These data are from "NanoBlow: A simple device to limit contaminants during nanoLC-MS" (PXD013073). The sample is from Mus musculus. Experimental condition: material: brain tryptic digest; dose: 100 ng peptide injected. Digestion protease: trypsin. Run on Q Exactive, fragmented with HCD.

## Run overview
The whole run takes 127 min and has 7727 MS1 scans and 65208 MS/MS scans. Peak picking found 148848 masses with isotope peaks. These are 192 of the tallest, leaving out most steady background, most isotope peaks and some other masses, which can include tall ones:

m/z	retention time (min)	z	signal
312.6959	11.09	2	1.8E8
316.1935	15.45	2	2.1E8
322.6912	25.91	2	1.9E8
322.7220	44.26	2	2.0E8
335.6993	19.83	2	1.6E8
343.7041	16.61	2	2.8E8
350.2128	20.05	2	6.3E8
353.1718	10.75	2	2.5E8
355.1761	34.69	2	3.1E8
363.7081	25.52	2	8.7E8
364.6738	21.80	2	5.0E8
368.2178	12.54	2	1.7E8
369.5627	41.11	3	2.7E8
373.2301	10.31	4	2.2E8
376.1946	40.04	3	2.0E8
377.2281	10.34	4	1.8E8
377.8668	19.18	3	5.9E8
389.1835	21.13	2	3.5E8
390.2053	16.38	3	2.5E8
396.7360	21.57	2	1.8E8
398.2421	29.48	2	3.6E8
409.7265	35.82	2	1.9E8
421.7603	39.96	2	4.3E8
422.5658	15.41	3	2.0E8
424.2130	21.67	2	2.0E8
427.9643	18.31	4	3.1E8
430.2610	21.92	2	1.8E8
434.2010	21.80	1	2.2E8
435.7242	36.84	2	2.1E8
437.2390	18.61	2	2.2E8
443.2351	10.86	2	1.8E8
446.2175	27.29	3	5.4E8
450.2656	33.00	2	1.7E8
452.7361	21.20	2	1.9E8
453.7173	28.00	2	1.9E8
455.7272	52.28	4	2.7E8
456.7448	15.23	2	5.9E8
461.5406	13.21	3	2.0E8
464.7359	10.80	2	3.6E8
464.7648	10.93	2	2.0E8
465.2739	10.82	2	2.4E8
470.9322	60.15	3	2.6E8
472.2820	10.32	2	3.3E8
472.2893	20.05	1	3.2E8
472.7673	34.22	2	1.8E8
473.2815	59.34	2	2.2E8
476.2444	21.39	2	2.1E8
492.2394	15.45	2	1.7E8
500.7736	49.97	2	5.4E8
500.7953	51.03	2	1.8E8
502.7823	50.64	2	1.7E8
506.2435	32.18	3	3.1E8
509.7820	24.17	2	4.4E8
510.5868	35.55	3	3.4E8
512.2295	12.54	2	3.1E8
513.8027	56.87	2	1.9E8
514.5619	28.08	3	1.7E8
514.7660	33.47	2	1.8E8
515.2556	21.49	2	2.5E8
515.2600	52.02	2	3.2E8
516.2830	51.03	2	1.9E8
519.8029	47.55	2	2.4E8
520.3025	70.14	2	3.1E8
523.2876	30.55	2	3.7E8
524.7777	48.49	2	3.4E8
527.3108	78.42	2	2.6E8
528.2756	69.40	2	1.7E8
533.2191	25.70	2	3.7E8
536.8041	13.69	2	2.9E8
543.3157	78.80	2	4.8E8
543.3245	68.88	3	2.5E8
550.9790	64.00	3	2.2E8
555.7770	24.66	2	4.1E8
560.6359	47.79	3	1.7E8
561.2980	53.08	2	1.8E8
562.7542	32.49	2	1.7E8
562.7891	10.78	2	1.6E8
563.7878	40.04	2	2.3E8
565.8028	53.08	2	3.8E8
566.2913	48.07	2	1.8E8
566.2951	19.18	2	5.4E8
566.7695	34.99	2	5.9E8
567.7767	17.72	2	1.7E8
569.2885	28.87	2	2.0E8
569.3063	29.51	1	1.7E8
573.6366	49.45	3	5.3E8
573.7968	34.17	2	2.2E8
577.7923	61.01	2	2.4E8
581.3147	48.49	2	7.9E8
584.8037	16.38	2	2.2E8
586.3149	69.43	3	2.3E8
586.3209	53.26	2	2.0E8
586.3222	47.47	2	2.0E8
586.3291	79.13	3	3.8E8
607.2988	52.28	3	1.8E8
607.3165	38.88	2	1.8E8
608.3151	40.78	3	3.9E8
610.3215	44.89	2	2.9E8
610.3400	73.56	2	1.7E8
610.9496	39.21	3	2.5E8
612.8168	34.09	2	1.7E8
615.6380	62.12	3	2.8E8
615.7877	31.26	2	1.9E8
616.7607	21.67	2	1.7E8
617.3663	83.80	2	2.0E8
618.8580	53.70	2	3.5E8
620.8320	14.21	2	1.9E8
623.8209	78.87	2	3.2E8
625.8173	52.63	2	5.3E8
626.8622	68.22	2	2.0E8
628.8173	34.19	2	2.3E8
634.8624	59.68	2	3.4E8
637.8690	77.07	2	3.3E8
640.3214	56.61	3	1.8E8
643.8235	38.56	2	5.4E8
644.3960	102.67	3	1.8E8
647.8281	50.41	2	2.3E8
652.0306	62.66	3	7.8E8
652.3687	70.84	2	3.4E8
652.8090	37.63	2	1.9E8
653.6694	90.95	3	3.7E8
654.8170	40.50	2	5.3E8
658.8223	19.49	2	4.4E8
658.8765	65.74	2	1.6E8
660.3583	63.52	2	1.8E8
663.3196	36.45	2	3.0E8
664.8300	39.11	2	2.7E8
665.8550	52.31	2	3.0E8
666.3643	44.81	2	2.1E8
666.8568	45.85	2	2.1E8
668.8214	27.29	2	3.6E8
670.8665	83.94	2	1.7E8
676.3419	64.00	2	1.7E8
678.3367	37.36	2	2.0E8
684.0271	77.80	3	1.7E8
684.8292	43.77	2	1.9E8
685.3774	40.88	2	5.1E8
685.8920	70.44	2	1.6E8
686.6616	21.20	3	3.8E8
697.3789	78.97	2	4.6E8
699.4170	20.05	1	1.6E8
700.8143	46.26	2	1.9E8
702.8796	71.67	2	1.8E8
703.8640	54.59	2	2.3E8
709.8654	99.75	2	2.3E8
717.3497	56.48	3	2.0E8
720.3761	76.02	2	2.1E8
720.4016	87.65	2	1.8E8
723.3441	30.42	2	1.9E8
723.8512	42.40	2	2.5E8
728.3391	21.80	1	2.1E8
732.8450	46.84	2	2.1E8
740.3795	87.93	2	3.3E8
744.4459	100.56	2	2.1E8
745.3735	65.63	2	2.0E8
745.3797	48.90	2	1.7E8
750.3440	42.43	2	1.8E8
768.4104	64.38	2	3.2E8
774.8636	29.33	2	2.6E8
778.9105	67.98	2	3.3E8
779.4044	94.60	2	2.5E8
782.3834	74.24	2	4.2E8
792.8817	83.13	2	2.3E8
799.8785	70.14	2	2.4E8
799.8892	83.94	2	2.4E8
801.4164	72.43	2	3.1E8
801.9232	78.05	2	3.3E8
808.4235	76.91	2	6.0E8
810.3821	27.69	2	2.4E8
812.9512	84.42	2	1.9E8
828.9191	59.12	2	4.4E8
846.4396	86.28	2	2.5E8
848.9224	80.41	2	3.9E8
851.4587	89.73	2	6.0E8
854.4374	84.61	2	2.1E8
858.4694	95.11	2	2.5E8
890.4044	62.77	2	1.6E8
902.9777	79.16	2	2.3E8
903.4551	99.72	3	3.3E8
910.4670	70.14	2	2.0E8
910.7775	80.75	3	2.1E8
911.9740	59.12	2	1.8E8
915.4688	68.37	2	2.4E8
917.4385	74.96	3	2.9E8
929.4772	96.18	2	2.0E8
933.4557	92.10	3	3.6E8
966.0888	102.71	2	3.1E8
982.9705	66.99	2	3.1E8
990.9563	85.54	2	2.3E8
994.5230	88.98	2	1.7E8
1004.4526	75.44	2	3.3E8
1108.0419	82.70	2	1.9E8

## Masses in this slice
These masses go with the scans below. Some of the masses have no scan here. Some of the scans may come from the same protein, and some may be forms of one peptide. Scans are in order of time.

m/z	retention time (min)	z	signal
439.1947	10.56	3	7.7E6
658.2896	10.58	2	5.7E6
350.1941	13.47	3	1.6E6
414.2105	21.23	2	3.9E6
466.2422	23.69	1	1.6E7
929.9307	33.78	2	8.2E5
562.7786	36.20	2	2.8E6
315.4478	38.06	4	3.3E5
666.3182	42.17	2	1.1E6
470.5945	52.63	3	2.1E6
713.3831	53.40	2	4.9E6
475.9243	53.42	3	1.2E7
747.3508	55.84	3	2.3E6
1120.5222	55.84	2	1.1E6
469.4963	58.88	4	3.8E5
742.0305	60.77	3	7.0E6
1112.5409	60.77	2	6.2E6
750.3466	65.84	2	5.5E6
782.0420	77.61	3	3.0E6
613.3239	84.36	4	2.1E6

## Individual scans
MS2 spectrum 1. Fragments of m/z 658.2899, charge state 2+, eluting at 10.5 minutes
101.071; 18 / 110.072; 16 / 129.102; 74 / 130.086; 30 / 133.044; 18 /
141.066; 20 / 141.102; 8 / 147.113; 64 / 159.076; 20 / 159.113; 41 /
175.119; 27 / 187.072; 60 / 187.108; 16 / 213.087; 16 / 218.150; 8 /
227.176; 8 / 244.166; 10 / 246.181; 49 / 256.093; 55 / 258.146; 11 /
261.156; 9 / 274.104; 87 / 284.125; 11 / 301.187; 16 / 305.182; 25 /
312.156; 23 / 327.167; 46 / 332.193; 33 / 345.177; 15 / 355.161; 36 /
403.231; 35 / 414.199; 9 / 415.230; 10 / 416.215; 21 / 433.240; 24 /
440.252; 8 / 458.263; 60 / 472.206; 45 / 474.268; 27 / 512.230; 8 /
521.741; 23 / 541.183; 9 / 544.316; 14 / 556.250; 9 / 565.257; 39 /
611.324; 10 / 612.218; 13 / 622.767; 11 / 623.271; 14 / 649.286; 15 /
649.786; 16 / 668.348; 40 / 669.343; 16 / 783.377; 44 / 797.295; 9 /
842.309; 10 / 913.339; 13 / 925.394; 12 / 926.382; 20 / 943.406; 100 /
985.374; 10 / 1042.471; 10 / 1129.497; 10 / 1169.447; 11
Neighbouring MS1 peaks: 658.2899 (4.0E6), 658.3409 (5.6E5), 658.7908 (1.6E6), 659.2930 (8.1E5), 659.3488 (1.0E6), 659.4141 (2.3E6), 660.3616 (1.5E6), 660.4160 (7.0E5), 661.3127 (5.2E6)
Putative IDs:
* ADSVC(cam)DGHAAGQK - secure
From: Breast carcinoma-amplified sequence 1 homolog (Bcas1, Q80YN3)
Fragment matches: 101.071 (immonium Q), 110.072 (immonium H), 129.102 (y1-H2O), 130.086 (y1-NH3), 133.044 (immonium C(cam)), 147.113 (y1), 159.076 (a2), 159.113 (int. SV-CO), 187.072 (b2), 187.108 (int. SV), 256.093 (b3-H2O), 258.146 (y2-NH3), 274.104 (b3), 332.193 (y3), 355.161 (b4-H2O), 403.231 (y4), 472.206 (y9^2+), 474.268 (y5), 521.741 (y10^2+), 556.250 (y11-H2O^2+), 565.257 (y11^2+), 611.324 (y6), 622.767 (y12^2+), 623.271 (y12^2+ iso1), 649.286 (precursor-H2O^2+), 649.786 (precursor-H2O^2+ iso1), 668.348 (y7), 783.377 (y8), 842.309 (b8), 913.339 (b9), 925.394 (y9-H2O), 926.382 (y9-NH3), 943.406 (y9), 1042.471 (y10), 1129.497 (y11)

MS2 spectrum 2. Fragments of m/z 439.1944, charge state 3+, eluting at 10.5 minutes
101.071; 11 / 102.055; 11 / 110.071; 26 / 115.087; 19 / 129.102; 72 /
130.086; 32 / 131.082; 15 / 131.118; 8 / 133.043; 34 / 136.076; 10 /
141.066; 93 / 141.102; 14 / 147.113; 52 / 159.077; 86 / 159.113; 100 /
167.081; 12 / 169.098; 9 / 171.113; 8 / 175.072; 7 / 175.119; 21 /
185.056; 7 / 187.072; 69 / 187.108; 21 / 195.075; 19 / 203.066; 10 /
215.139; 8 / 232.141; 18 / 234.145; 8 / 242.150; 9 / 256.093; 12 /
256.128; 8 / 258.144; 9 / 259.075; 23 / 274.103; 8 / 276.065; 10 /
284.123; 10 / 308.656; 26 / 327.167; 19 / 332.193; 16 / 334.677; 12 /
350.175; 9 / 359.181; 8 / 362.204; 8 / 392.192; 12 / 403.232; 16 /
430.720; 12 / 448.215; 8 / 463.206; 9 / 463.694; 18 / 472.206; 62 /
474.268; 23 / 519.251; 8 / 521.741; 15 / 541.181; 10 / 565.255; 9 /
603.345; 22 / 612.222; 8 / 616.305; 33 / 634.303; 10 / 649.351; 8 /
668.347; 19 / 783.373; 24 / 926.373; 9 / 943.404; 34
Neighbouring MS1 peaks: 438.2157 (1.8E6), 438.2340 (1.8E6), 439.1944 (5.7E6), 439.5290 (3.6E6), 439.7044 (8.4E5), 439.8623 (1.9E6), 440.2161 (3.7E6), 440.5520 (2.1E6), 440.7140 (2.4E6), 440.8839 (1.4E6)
Same neutral mass as scan 1, at another charge and at about the same time. Shared peaks include scan 1's y4, y5, y7, y8, y9, y9^2+, y10^2+ and y11^2+.
Putative IDs:
* ADSVC(cam)DGHAAGQK - secure
From: Breast carcinoma-amplified sequence 1 homolog (Bcas1, Q80YN3)
Fragment matches: 101.071 (immonium Q), 110.071 (immonium H), 129.102 (y1-H2O), 130.086 (y1-NH3), 133.043 (immonium C(cam)), 147.113 (y1), 159.077 (a2), 159.113 (int. SV-CO), 169.098 (int. SV-H2O), 175.072 (int. DS-CO), 185.056 (int. DS-H2O), 187.072 (b2), 187.108 (int. SV), 203.066 (int. DS), 256.093 (b3-H2O), 258.144 (y2-NH3), 274.103 (b3), 276.065 (int. C(cam)D), 332.193 (y3), 334.677 (y7^2+), 392.192 (y8^2+), 403.232 (y4), 463.694 (y9-NH3^2+), 472.206 (y9^2+), 474.268 (y5), 521.741 (y10^2+), 565.255 (y11^2+), 668.347 (y7), 783.373 (y8), 926.373 (y9-NH3), 943.404 (y9)

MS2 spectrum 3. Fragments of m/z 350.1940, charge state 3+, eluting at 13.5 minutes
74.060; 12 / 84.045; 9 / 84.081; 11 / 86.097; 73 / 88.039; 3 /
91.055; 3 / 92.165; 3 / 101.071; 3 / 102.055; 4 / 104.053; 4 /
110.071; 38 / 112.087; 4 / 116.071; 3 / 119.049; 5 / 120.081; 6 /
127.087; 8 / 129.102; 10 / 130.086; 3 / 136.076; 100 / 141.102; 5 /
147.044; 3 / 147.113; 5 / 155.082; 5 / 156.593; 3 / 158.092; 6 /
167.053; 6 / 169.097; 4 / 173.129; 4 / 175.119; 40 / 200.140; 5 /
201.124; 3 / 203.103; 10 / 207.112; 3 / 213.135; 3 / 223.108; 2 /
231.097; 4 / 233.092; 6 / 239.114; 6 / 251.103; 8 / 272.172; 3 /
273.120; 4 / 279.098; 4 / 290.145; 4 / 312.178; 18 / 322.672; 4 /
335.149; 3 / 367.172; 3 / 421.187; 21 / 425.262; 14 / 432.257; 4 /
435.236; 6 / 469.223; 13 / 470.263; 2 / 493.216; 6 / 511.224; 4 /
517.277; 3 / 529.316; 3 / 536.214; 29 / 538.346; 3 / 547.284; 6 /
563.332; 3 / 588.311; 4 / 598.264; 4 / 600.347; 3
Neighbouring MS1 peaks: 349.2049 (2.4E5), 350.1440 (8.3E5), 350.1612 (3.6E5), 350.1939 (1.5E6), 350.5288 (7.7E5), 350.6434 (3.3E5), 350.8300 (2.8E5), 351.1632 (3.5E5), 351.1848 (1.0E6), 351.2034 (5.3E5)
Putative IDs:
* HTQGSLLHR - secure
From: Coronin-7 (Coro7, Q9D2V7)
Fragment matches: 74.060 (immonium T), 84.045 (immonium Q-NH3), 86.097 (immonium L/I), 101.071 (immonium Q), 110.071 (immonium H), 112.087 (immonium R-NH3), 156.593 (y2^2+), 158.092 (y1-NH3), 175.119 (y1), 213.135 (y3^2+), 239.114 (b2), 273.120 (int. QGS), 312.178 (y2), 367.172 (b3), 425.262 (y3), 493.216 (b5-H2O), 511.224 (b5), 538.346 (y4)

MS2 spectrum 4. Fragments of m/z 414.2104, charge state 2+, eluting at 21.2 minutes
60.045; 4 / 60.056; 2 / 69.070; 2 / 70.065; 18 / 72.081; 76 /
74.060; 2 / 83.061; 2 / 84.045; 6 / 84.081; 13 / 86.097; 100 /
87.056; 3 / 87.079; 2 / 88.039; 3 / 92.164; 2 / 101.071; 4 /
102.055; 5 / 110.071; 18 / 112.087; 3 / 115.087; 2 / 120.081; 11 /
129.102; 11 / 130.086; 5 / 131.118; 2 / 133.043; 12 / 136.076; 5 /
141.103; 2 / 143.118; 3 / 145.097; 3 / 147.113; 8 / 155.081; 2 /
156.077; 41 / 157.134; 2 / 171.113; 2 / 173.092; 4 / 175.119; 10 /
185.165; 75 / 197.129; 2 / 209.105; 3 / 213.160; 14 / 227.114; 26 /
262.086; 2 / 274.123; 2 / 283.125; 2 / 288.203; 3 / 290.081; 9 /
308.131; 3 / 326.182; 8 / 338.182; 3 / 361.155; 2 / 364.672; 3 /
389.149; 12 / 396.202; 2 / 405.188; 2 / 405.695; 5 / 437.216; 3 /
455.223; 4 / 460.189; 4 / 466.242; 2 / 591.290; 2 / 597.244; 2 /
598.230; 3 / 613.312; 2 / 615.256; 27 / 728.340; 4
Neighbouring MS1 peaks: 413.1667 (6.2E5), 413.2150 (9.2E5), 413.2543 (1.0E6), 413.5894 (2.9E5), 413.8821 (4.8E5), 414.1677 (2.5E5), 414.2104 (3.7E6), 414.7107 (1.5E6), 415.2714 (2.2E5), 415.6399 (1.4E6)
Putative IDs:
* VIC(cam)EVAH - secure
From: Tyrosine-protein phosphatase non-receptor type substrate 1 (Sirpa, P97797)
Fragment matches: 72.081 (immonium V), 84.045 (immonium E-H2O), 86.097 (immonium L/I), 102.055 (immonium E), 110.071 (immonium H), 133.043 (immonium C(cam)), 143.118 (int. VA-CO), 156.077 (y1), 171.113 (int. VA), 185.165 (a2), 209.105 (y2-H2O), 213.160 (b2), 227.114 (y2), 262.086 (int. C(cam)E-CO), 274.123 (int. IC(cam)), 290.081 (int. C(cam)E), 308.131 (y5^2+), 326.182 (y3), 364.672 (y6^2+), 389.149 (int. C(cam)EV), 405.695 (precursor-NH3^2+), 437.216 (y4-H2O), 455.223 (y4), 460.189 (int. C(cam)EVA), 597.244 (y5-H2O), 615.256 (y5), 728.340 (y6)

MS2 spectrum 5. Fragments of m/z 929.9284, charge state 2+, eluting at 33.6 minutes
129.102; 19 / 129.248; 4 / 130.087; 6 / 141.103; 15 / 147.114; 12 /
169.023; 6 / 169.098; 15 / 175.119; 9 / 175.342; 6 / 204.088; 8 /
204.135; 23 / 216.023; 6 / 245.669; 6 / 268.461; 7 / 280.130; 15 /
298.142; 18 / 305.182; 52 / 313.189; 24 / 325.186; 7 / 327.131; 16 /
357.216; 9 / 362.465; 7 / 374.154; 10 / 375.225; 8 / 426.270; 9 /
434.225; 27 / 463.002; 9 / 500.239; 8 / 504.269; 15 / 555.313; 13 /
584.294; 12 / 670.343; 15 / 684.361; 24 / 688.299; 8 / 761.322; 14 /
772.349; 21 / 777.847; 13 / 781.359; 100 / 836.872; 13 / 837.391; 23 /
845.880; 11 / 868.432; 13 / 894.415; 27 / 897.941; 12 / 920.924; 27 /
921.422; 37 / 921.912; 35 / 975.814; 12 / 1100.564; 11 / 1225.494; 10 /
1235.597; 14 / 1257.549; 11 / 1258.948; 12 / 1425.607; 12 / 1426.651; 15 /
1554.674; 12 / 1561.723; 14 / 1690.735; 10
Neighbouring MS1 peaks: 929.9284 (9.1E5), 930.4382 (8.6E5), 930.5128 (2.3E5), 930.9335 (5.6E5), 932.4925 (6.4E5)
Putative IDs:
* APEPNN(deam)HTEYASIETGK - uncertain
* APEPN(deam)NHTEYASIETGK - uncertain
The peaks do not settle the modification site.
From: Tyrosine-protein phosphatase non-receptor type substrate 1 (Sirpa, P97797)
Fragment matches (best match): 129.102 (y1-H2O), 130.087 (y1-NH3), 141.103 (a2), 147.114 (y1), 169.098 (b2), 204.135 (y2), 280.130 (b3-H2O), 298.142 (b3), 305.182 (y3), 327.131 (int. PNN(deam)), 434.225 (y4), 761.322 (b7), 772.349 (y14-H2O^2+), 777.847 (b14^2+), 781.359 (y14^2+), 836.872 (y15-H2O^2+), 845.880 (y15^2+), 868.432 (y8), 894.415 (y16^2+), 920.924 (precursor-H2O^2+), 921.422 (precursor-NH3^2+), 1225.494 (b11), 1235.597 (y11), 1425.607 (b13), 1554.674 (b14), 1561.723 (y14), 1690.735 (y15)

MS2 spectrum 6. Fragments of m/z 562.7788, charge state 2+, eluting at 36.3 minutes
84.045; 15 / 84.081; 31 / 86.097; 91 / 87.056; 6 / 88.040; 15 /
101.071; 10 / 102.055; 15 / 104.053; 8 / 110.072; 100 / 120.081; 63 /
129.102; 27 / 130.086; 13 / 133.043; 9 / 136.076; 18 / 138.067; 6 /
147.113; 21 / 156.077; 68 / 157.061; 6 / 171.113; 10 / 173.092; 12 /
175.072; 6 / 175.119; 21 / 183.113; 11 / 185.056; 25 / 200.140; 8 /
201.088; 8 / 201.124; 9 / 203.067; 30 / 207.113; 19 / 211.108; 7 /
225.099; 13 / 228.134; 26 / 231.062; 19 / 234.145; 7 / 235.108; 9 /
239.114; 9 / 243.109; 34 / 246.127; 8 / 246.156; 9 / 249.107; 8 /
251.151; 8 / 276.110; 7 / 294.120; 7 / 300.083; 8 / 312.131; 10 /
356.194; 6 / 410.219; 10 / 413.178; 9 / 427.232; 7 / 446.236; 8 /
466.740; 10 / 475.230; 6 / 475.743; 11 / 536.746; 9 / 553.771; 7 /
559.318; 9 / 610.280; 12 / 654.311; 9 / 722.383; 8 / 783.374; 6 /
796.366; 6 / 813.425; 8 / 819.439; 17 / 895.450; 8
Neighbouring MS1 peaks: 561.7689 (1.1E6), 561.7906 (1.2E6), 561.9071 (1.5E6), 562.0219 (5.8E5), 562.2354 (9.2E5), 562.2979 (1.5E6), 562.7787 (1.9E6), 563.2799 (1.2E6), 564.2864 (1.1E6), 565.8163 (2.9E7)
Putative IDs:
* QINANFDFR - uncertain
* TVSDNSLSSSK - outside chance
The fragments do not clearly separate these candidates.
From: Gliomedin (Gldn, Q8BMF8), if the peptide is right
Fragment matches (best match): 84.045 (immonium Q-NH3), 86.097 (immonium L/I), 87.056 (immonium N), 88.040 (immonium D), 101.071 (a1), 120.081 (immonium F), 175.119 (y1), 356.194 (b3), 427.232 (b4), 553.771 (precursor-H2O^2+)

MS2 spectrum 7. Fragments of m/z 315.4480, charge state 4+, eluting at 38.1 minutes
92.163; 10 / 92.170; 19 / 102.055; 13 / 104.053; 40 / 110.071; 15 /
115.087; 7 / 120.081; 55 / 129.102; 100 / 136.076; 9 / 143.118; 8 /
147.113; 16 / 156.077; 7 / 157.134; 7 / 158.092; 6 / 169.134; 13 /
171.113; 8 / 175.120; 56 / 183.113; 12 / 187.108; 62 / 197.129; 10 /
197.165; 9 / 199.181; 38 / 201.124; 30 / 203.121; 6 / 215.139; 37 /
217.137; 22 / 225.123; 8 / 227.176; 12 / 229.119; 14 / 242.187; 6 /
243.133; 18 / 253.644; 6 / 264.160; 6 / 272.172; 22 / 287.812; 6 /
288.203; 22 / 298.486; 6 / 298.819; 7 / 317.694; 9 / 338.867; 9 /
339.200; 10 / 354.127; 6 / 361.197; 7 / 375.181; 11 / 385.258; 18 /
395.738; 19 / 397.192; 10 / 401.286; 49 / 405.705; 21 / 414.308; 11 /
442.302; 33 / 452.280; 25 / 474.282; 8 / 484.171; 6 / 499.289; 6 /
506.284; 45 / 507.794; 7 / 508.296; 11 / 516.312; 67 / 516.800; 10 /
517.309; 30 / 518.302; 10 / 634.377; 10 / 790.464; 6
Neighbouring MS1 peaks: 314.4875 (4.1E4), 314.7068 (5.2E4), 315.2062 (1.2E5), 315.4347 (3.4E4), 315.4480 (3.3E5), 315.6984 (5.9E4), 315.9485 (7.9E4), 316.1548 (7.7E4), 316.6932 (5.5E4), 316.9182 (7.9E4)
Putative IDs:
* LLELGVKPHPR - secure
From: Protein FAM171A2 (Fam171a2, A2A699)
Fragment matches: 102.055 (immonium E), 110.071 (immonium H), 158.092 (y1-NH3), 175.120 (y1), 199.181 (a2), 227.176 (b2), 253.644 (y4^2+), 264.160 (y7^3+), 272.172 (y2), 317.694 (y5^2+), 395.738 (y7^2+), 452.280 (y8^2+), 506.284 (y4), 507.794 (y9-H2O^2+), 516.800 (y9^2+), 634.377 (y5), 790.464 (y7)

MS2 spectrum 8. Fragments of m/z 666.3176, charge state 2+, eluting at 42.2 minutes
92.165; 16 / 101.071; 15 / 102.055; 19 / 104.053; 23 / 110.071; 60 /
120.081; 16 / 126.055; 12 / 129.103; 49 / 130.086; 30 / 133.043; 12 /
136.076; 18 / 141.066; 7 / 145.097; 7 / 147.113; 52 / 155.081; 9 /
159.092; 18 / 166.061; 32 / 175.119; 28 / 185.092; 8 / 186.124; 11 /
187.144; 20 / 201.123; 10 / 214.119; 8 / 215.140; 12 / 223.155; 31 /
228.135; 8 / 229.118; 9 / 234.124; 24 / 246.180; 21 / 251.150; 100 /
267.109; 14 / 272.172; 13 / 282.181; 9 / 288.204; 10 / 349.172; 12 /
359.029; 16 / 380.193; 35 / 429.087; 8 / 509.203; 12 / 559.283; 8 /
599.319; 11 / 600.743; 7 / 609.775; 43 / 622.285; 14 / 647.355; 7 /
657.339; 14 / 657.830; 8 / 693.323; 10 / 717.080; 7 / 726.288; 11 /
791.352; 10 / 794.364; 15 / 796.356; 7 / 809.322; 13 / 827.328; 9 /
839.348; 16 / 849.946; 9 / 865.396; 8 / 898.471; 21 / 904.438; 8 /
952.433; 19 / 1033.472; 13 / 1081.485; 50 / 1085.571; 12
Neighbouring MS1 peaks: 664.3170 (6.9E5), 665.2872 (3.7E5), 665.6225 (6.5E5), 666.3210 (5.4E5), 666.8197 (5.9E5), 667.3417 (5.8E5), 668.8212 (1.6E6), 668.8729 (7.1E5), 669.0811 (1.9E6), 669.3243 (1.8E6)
Putative IDs:
* LHEIC(cam)C(cam)SWVK - secure
From: Protein phosphatase 1E (Ppm1e, Q80TL0)
Fragment matches: 102.055 (immonium E), 110.071 (immonium H), 129.103 (y1-H2O), 130.086 (y1-NH3), 133.043 (immonium C(cam)), 147.113 (y1), 159.092 (immonium W), 223.155 (a2), 246.180 (y2), 251.150 (b2), 267.109 (int. HE), 380.193 (b3), 609.775 (y9^2+), 839.348 (y6), 952.433 (y7), 1081.485 (y8)
Looks chimeric with: HLDAC(cam)ETMGNATAIC(cam)SDK, charge 3, m/z 665.29; its peaks: 349.172 (y3), 509.203 (y4), 622.285 (y5), 693.323 (y6), 726.288 (b6)

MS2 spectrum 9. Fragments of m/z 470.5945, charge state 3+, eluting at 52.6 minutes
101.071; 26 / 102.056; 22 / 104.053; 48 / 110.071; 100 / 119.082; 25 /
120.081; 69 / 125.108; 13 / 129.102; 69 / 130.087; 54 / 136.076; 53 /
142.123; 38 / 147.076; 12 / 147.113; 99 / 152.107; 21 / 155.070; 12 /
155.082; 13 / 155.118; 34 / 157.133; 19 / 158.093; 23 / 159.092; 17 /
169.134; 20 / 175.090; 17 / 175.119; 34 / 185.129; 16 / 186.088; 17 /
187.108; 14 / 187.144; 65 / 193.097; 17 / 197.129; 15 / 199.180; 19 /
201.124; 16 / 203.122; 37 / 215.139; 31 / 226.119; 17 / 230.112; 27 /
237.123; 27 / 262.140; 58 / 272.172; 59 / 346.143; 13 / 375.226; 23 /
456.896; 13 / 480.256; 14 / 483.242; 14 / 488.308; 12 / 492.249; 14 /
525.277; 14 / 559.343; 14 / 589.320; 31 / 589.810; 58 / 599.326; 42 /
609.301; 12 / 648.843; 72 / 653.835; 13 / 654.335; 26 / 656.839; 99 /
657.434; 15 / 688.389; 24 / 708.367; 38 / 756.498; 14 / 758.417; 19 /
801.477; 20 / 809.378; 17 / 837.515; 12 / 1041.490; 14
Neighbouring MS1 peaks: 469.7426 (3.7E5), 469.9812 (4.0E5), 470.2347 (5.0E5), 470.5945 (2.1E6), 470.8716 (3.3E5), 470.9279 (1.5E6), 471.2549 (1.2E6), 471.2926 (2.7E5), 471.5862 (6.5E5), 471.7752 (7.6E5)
Putative IDs:
* LTQEHIEALLDK - secure
From: Serine/threonine-protein kinase B-raf (Braf, P28028)
Fragment matches: 101.071 (immonium Q), 102.056 (immonium E), 110.071 (immonium H), 129.102 (y1-H2O), 130.087 (y1-NH3), 147.113 (y1), 187.144 (a2), 197.129 (b2-H2O), 215.139 (b2), 262.140 (y2), 375.226 (y3), 488.308 (y4), 559.343 (y5), 589.320 (y10-H2O^2+), 589.810 (y10-NH3^2+), 609.301 (b5), 648.843 (y11^2+), 688.389 (y6), 801.477 (y7)

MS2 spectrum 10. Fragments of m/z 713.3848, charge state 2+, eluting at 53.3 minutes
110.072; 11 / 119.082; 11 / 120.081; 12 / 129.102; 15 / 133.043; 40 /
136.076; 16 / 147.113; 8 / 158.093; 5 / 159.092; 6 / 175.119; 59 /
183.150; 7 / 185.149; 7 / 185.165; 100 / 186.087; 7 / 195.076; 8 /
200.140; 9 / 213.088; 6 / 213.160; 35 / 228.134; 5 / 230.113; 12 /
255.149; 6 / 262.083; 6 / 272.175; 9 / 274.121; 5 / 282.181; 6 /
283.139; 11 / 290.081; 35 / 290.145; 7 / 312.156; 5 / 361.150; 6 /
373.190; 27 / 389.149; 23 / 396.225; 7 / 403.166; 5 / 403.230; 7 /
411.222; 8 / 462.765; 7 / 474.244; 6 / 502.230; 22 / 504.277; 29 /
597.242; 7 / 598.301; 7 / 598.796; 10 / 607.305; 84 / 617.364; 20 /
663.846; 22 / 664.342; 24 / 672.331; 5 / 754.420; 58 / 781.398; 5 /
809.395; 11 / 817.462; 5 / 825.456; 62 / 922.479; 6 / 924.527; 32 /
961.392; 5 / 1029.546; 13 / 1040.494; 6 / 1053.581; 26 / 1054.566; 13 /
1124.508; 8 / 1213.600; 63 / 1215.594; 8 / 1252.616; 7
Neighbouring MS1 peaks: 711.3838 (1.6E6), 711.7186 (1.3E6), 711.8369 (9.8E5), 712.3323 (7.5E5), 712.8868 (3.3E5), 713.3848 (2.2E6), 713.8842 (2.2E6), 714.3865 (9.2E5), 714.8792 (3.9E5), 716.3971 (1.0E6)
Relative to scan 4, this peptide measures about 598.35 Da heavier. The peaks in common include scan 4's b2. Shifted by that mass: that scan's y1 to 754.420 (y6 here), y2 to 825.456 (y7 here), y3 to 924.527 (y8 here), y4 to 1053.581 (y9 here), y5 to 1213.600 (y10 here).
Putative IDs:
* VIC(cam)EVAHITLDR - secure
From: Tyrosine-protein phosphatase non-receptor type substrate 1 (Sirpa, P97797)
Fragment matches: 110.072 (immonium H), 133.043 (immonium C(cam)), 158.093 (y1-NH3), 175.119 (y1), 185.165 (a2), 213.160 (b2), 274.121 (int. IC(cam)), 290.081 (int. C(cam)E), 290.145 (y2), 373.190 (b3), 389.149 (int. C(cam)EV), 403.166 (int. IC(cam)E), 403.230 (y3), 462.765 (y8^2+), 502.230 (b4), 504.277 (y4), 598.301 (y10-H2O^2+), 598.796 (y10-NH3^2+), 607.305 (y10^2+), 617.364 (y5), 663.846 (y11^2+), 664.342 (y11^2+ iso1), 672.331 (b6), 754.420 (y6), 781.398 (a7), 809.395 (b7), 825.456 (y7), 922.479 (b8), 924.527 (y8), 1053.581 (y9), 1213.600 (y10)

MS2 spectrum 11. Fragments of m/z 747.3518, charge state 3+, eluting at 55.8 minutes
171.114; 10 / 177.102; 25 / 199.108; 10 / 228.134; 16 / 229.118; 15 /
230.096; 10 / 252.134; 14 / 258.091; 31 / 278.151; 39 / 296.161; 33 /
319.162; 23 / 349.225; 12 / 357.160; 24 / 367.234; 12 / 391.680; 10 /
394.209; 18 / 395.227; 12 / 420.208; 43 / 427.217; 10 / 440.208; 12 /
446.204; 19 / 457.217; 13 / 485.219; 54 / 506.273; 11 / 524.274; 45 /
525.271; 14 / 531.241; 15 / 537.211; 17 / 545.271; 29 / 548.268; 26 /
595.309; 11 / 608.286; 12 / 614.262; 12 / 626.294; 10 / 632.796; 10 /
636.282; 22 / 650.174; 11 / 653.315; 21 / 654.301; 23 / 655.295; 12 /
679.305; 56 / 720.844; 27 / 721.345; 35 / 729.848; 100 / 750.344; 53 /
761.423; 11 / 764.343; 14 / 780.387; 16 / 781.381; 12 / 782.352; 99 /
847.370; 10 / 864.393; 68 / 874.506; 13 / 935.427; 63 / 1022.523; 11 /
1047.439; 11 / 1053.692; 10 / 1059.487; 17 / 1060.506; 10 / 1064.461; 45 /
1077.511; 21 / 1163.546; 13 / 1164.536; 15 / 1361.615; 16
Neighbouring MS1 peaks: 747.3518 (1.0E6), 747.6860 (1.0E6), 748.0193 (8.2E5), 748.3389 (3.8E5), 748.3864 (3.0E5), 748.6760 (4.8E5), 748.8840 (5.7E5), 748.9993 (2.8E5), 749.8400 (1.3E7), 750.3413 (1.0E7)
Putative IDs:
* EPAPC(cam)VQPPTVEANAMQTGDK - secure
From: Breast carcinoma-amplified sequence 1 homolog (Bcas1, Q80YN3)
Fragment matches: 199.108 (a2), 228.134 (int. VQ), 229.118 (int. VE), 230.096 (int. PC(cam)-CO), 258.091 (int. PC(cam)), 278.151 (int. PPT-H2O), 296.161 (int. PPT), 319.162 (y3), 357.160 (int. PC(cam)V), 395.227 (int. PPTV), 420.208 (y4), 427.217 (int. PTVE), 485.219 (int. PC(cam)VQ), 524.274 (int. PPTVE), 531.241 (y5-NH3), 537.211 (b5-H2O), 548.268 (y5), 595.309 (int. PPTVEA), 626.294 (a6), 632.796 (y12^2+), 636.282 (b6-H2O), 654.301 (b6), 679.305 (y6), 720.844 (y14-H2O^2+), 721.345 (y14-NH3^2+), 729.848 (y14^2+), 750.344 (y7), 764.343 (b7-H2O), 782.352 (b7), 847.370 (y8-NH3), 864.393 (y8), 935.427 (y9), 1047.439 (y10-NH3), 1059.487 (b10-H2O), 1064.461 (y10), 1077.511 (b10), 1163.546 (y11), 1361.615 (y13)

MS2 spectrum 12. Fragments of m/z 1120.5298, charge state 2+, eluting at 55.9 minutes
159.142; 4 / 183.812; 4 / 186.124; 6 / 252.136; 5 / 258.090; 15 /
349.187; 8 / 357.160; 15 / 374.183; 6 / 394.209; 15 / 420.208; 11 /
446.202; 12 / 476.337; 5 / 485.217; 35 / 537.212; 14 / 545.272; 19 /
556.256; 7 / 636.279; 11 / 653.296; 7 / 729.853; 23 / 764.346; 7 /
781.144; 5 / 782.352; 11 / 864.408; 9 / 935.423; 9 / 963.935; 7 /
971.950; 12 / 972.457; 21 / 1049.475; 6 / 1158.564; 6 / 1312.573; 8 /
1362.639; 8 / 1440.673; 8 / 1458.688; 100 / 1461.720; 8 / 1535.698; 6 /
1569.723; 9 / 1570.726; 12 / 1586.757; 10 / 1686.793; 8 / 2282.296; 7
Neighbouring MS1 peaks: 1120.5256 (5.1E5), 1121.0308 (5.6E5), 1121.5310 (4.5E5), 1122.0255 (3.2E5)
Same neutral mass as scan 11, in a different charge state and at about the same time. The peaks in common include that scan's b7, y4, y9 and y14^2+.
Putative IDs:
* EPAPC(cam)VQPPTVEANAMQTGDK - probable
From: Breast carcinoma-amplified sequence 1 homolog (Bcas1, Q80YN3)
Fragment matches: 258.090 (int. PC(cam)), 357.160 (int. PC(cam)V), 420.208 (y4), 485.217 (int. PC(cam)VQ), 537.212 (b5-H2O), 636.279 (b6-H2O), 729.853 (y14^2+), 764.346 (b7-H2O), 782.352 (b7), 935.423 (y9), 971.950 (y18^2+), 972.457 (y18^2+ iso1), 1158.564 (b11-H2O), 1440.673 (y14-H2O), 1458.688 (y14), 1569.723 (y15-NH3), 1570.726 (y15-NH3 iso1), 1586.757 (y15)

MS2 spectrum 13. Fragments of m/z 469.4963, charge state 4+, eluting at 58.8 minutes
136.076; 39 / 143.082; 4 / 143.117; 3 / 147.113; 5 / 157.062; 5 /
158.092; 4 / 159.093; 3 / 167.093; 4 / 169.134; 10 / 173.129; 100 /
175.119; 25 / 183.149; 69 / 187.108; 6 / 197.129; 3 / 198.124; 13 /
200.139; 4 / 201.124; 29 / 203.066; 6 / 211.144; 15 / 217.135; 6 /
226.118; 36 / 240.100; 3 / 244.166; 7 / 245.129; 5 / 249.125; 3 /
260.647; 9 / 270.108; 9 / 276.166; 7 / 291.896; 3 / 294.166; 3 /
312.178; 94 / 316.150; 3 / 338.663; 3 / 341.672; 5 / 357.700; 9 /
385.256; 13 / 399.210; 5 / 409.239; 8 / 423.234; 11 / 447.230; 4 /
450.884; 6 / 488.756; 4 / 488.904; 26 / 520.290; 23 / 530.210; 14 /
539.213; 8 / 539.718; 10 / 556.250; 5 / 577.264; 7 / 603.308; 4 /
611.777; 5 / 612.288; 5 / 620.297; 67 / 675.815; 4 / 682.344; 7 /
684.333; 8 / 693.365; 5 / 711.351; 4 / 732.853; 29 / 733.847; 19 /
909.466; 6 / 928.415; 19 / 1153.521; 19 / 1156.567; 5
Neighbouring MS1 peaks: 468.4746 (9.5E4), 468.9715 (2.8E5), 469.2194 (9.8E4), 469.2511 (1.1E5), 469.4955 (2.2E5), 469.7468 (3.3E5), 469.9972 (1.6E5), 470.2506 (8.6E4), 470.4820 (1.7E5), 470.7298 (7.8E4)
Putative IDs:
* SIPIPQPFRPADEDHR - probable
From: Serine/threonine-protein kinase B-raf (Braf, P28028)
Fragment matches: 158.092 (y1-NH3), 173.129 (a2), 175.119 (y1), 183.149 (int. IP-CO), 198.124 (int. PQ-CO), 201.124 (b2), 211.144 (int. IP), 217.135 (int. PF-CO), 226.118 (int. PQ), 245.129 (int. PF), 294.166 (y2-H2O), 312.178 (y2), 488.904 (y12^3+), 556.250 (y4), 620.297 (y10^2+), 675.815 (y11-NH3^2+), 684.333 (y11^2+), 732.853 (y12^2+)

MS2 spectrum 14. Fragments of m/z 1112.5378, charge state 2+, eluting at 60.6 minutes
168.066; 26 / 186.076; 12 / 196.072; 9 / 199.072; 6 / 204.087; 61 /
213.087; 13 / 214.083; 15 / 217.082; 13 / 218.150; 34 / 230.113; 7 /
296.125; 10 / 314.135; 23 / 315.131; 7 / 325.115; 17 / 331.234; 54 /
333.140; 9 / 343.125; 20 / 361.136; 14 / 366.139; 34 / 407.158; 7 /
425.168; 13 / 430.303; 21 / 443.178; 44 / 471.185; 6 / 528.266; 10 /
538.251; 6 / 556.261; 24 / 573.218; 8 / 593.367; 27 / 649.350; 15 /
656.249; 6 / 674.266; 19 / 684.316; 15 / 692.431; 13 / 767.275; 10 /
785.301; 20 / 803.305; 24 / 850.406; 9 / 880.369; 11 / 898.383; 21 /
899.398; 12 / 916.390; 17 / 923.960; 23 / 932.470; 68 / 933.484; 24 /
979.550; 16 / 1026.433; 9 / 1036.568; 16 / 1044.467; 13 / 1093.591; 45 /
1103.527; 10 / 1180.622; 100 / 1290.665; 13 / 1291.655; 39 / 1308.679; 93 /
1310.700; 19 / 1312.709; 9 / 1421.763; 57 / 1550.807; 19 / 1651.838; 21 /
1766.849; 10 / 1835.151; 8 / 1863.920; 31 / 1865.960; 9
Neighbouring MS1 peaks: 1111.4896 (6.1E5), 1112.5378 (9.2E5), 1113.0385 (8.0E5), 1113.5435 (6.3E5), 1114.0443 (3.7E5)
Putative IDs:
* GSSEPDTEIQSGGGTEVYVLAK - secure
From: Tyrosine-protein phosphatase non-receptor type substrate 1 (Sirpa, P97797)
Fragment matches: 199.072 (int. SE-H2O), 213.087 (int. PD), 214.083 (b3-H2O), 217.082 (int. SE), 218.150 (y2), 296.125 (int. SEP-H2O), 314.135 (int. SEP), 331.234 (y3), 333.140 (a4), 343.125 (b4-H2O), 361.136 (b4), 430.303 (y4), 443.178 (int. EPDT), 556.261 (int. PDTEI), 573.218 (b6), 593.367 (y5), 656.249 (b7-H2O), 674.266 (b7), 684.316 (int. PDTEIQ), 692.431 (y6), 785.301 (b8-H2O), 803.305 (b8), 898.383 (b9-H2O), 916.390 (b9), 923.960 (y18-NH3^2+), 932.470 (y18^2+), 979.550 (y9), 1026.433 (b10-H2O), 1036.568 (y10), 1093.591 (y11), 1103.527 (precursor-H2O^2+), 1180.622 (y12), 1290.665 (y13-H2O), 1291.655 (y13-NH3), 1308.679 (y13), 1421.763 (y14), 1550.807 (y15), 1863.920 (y18)

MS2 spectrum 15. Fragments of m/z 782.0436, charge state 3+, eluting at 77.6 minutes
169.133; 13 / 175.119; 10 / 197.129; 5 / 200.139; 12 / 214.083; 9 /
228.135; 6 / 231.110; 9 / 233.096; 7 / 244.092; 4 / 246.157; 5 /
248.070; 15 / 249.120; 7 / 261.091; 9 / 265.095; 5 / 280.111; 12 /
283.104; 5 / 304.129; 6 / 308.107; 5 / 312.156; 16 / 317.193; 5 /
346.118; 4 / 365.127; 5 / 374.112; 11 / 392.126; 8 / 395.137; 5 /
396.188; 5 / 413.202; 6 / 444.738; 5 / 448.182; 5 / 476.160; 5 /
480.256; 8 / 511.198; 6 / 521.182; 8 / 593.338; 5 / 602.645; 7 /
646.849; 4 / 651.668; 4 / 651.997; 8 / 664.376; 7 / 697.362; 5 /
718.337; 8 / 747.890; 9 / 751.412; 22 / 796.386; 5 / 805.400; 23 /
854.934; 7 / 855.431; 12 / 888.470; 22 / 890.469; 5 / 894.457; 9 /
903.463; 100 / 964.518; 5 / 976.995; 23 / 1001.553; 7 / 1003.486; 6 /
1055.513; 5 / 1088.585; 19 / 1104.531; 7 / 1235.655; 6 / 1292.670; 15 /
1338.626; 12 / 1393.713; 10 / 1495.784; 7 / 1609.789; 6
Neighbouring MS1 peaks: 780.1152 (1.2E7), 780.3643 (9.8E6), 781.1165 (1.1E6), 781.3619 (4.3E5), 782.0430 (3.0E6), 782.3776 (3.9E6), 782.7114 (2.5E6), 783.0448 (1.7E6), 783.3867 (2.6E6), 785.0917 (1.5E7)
Putative IDs:
* GSSC(cam)FPVDTTGFSLHSAIYAAR - secure
From: Beta-adducin (Add2, Q9QYB8)
Fragment matches: 169.133 (int. PV-CO), 175.119 (y1), 197.129 (int. PV), 214.083 (b3-H2O), 246.157 (y2), 248.070 (int. SC(cam)), 280.111 (int. C(cam)F-CO), 308.107 (int. C(cam)F), 312.156 (int. PVD), 317.193 (y3), 374.112 (b4-H2O), 392.126 (b4), 395.137 (int. SC(cam)F), 413.202 (int. PVDT), 444.738 (y8^2+), 480.256 (y4), 521.182 (b5-H2O), 593.338 (y5), 646.849 (y12^2+), 664.376 (y6), 697.362 (y13^2+), 747.890 (y14^2+), 751.412 (y7), 805.400 (y15^2+), 854.934 (y16^2+), 855.431 (y16^2+ iso1), 888.470 (y8), 894.457 (y17-H2O^2+), 903.463 (y17^2+), 976.995 (y18^2+), 1001.553 (y9), 1088.585 (y10), 1235.655 (y11), 1292.670 (y12), 1393.713 (y13), 1609.789 (y15)

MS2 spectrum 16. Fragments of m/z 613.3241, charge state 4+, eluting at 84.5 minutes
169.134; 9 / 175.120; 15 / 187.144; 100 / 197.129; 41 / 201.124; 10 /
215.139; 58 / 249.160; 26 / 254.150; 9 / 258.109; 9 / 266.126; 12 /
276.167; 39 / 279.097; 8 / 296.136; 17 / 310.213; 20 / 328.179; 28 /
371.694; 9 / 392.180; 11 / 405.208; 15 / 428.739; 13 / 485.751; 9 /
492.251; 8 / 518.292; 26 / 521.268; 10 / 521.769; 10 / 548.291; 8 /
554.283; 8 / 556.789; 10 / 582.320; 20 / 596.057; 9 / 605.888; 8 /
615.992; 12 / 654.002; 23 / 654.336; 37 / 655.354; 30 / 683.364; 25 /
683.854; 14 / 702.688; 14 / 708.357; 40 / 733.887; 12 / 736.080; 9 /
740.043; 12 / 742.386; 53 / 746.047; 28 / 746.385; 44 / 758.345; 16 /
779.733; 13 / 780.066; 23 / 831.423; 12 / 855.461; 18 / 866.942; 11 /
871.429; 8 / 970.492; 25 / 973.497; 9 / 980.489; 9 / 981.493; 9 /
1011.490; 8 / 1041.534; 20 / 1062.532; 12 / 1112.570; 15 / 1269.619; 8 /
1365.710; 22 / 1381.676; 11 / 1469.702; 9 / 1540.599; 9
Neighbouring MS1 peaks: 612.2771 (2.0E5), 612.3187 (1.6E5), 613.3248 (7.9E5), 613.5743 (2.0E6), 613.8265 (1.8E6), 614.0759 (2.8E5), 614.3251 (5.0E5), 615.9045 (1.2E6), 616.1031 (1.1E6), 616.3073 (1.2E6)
Putative IDs:
* LTLYDIAH(cam)TPGVAADLSHIETR - favoured
From: Malate dehydrogenase, mitochondrial (Mdh2, P08249), if the peptide is right
Fragment matches: 175.120 (y1), 187.144 (a2), 197.129 (b2-H2O), 201.124 (int. LS), 215.139 (b2), 254.150 (int. PGV), 258.109 (int. AAD), 266.126 (int. AH(cam)), 276.167 (y2), 279.097 (int. YD), 296.136 (int. H(cam)T), 310.213 (b3-H2O), 328.179 (y5^2+), 371.694 (y6^2+), 392.180 (int. LYD), 405.208 (y3), 485.751 (y8^2+), 518.292 (y4), 521.268 (y9^2+), 521.769 (y9^2+ iso1), 554.283 (y15^3+), 556.789 (y10^2+), 654.002 (y18^3+), 654.336 (y18^3+ iso1), 655.354 (y5), 683.364 (y13^2+), 708.357 (y19^3+), 733.887 (y14^2+), 742.386 (y6), 746.047 (y20^3+), 746.385 (y20^3+ iso1), 779.733 (y21^3+), 780.066 (y21^3+ iso1), 855.461 (y7), 970.492 (y8), 980.489 (y18^2+), 1041.534 (y9), 1112.570 (y10), 1365.710 (y13)

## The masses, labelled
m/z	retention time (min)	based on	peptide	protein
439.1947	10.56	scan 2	ADSVC(cam)DGHAAGQK	Bcas1
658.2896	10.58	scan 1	ADSVC(cam)DGHAAGQK	Bcas1
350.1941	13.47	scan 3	HTQGSLLHR	Coro7
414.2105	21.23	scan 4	VIC(cam)EVAH	Sirpa
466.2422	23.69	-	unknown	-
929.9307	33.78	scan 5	APEPNN(deam)HTEYASIETGK (site uncertain)	Sirpa
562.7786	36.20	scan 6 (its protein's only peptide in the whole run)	QINANFDFR (only a guess)	Gldn, if the peptide is right (rests on one peptide)
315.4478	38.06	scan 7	LLELGVKPHPR	Fam171a2
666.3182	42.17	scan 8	LHEIC(cam)C(cam)SWVK	Ppm1e
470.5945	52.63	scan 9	LTQEHIEALLDK	Braf
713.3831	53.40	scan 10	VIC(cam)EVAHITLDR	Sirpa
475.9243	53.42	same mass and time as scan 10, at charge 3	VIC(cam)EVAHITLDR	Sirpa
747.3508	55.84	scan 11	EPAPC(cam)VQPPTVEANAMQTGDK	Bcas1
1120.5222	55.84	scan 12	EPAPC(cam)VQPPTVEANAMQTGDK	Bcas1
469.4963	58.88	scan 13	SIPIPQPFRPADEDHR	Braf
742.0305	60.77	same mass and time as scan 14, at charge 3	GSSEPDTEIQSGGGTEVYVLAK	Sirpa
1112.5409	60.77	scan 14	GSSEPDTEIQSGGGTEVYVLAK	Sirpa
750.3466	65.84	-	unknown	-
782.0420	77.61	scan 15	GSSC(cam)FPVDTTGFSLHSAIYAAR	Add2
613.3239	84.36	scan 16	LTLYDIAH(cam)TPGVAADLSHIETR (uncertain)	Mdh2, if the peptide is right

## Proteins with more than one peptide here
- Scans 1, 2, 11 and 12: 2 peptides of Breast carcinoma-amplified sequence 1 homolog (Bcas1, Q80YN3). These scans cover residues 314-326 and 570-590 of its 633 residues.
- Scans 4, 5, 10 and 14: 4 peptides of Tyrosine-protein phosphatase non-receptor type substrate 1 (Sirpa, P97797). These scans cover residues 127-148, 227-238 and 455-471 of its 513 residues.
- Scans 9 and 13: 2 peptides of Serine/threonine-protein kinase B-raf (Braf, P28028). These scans cover residues 73-84 and 322-337 of its 751 residues.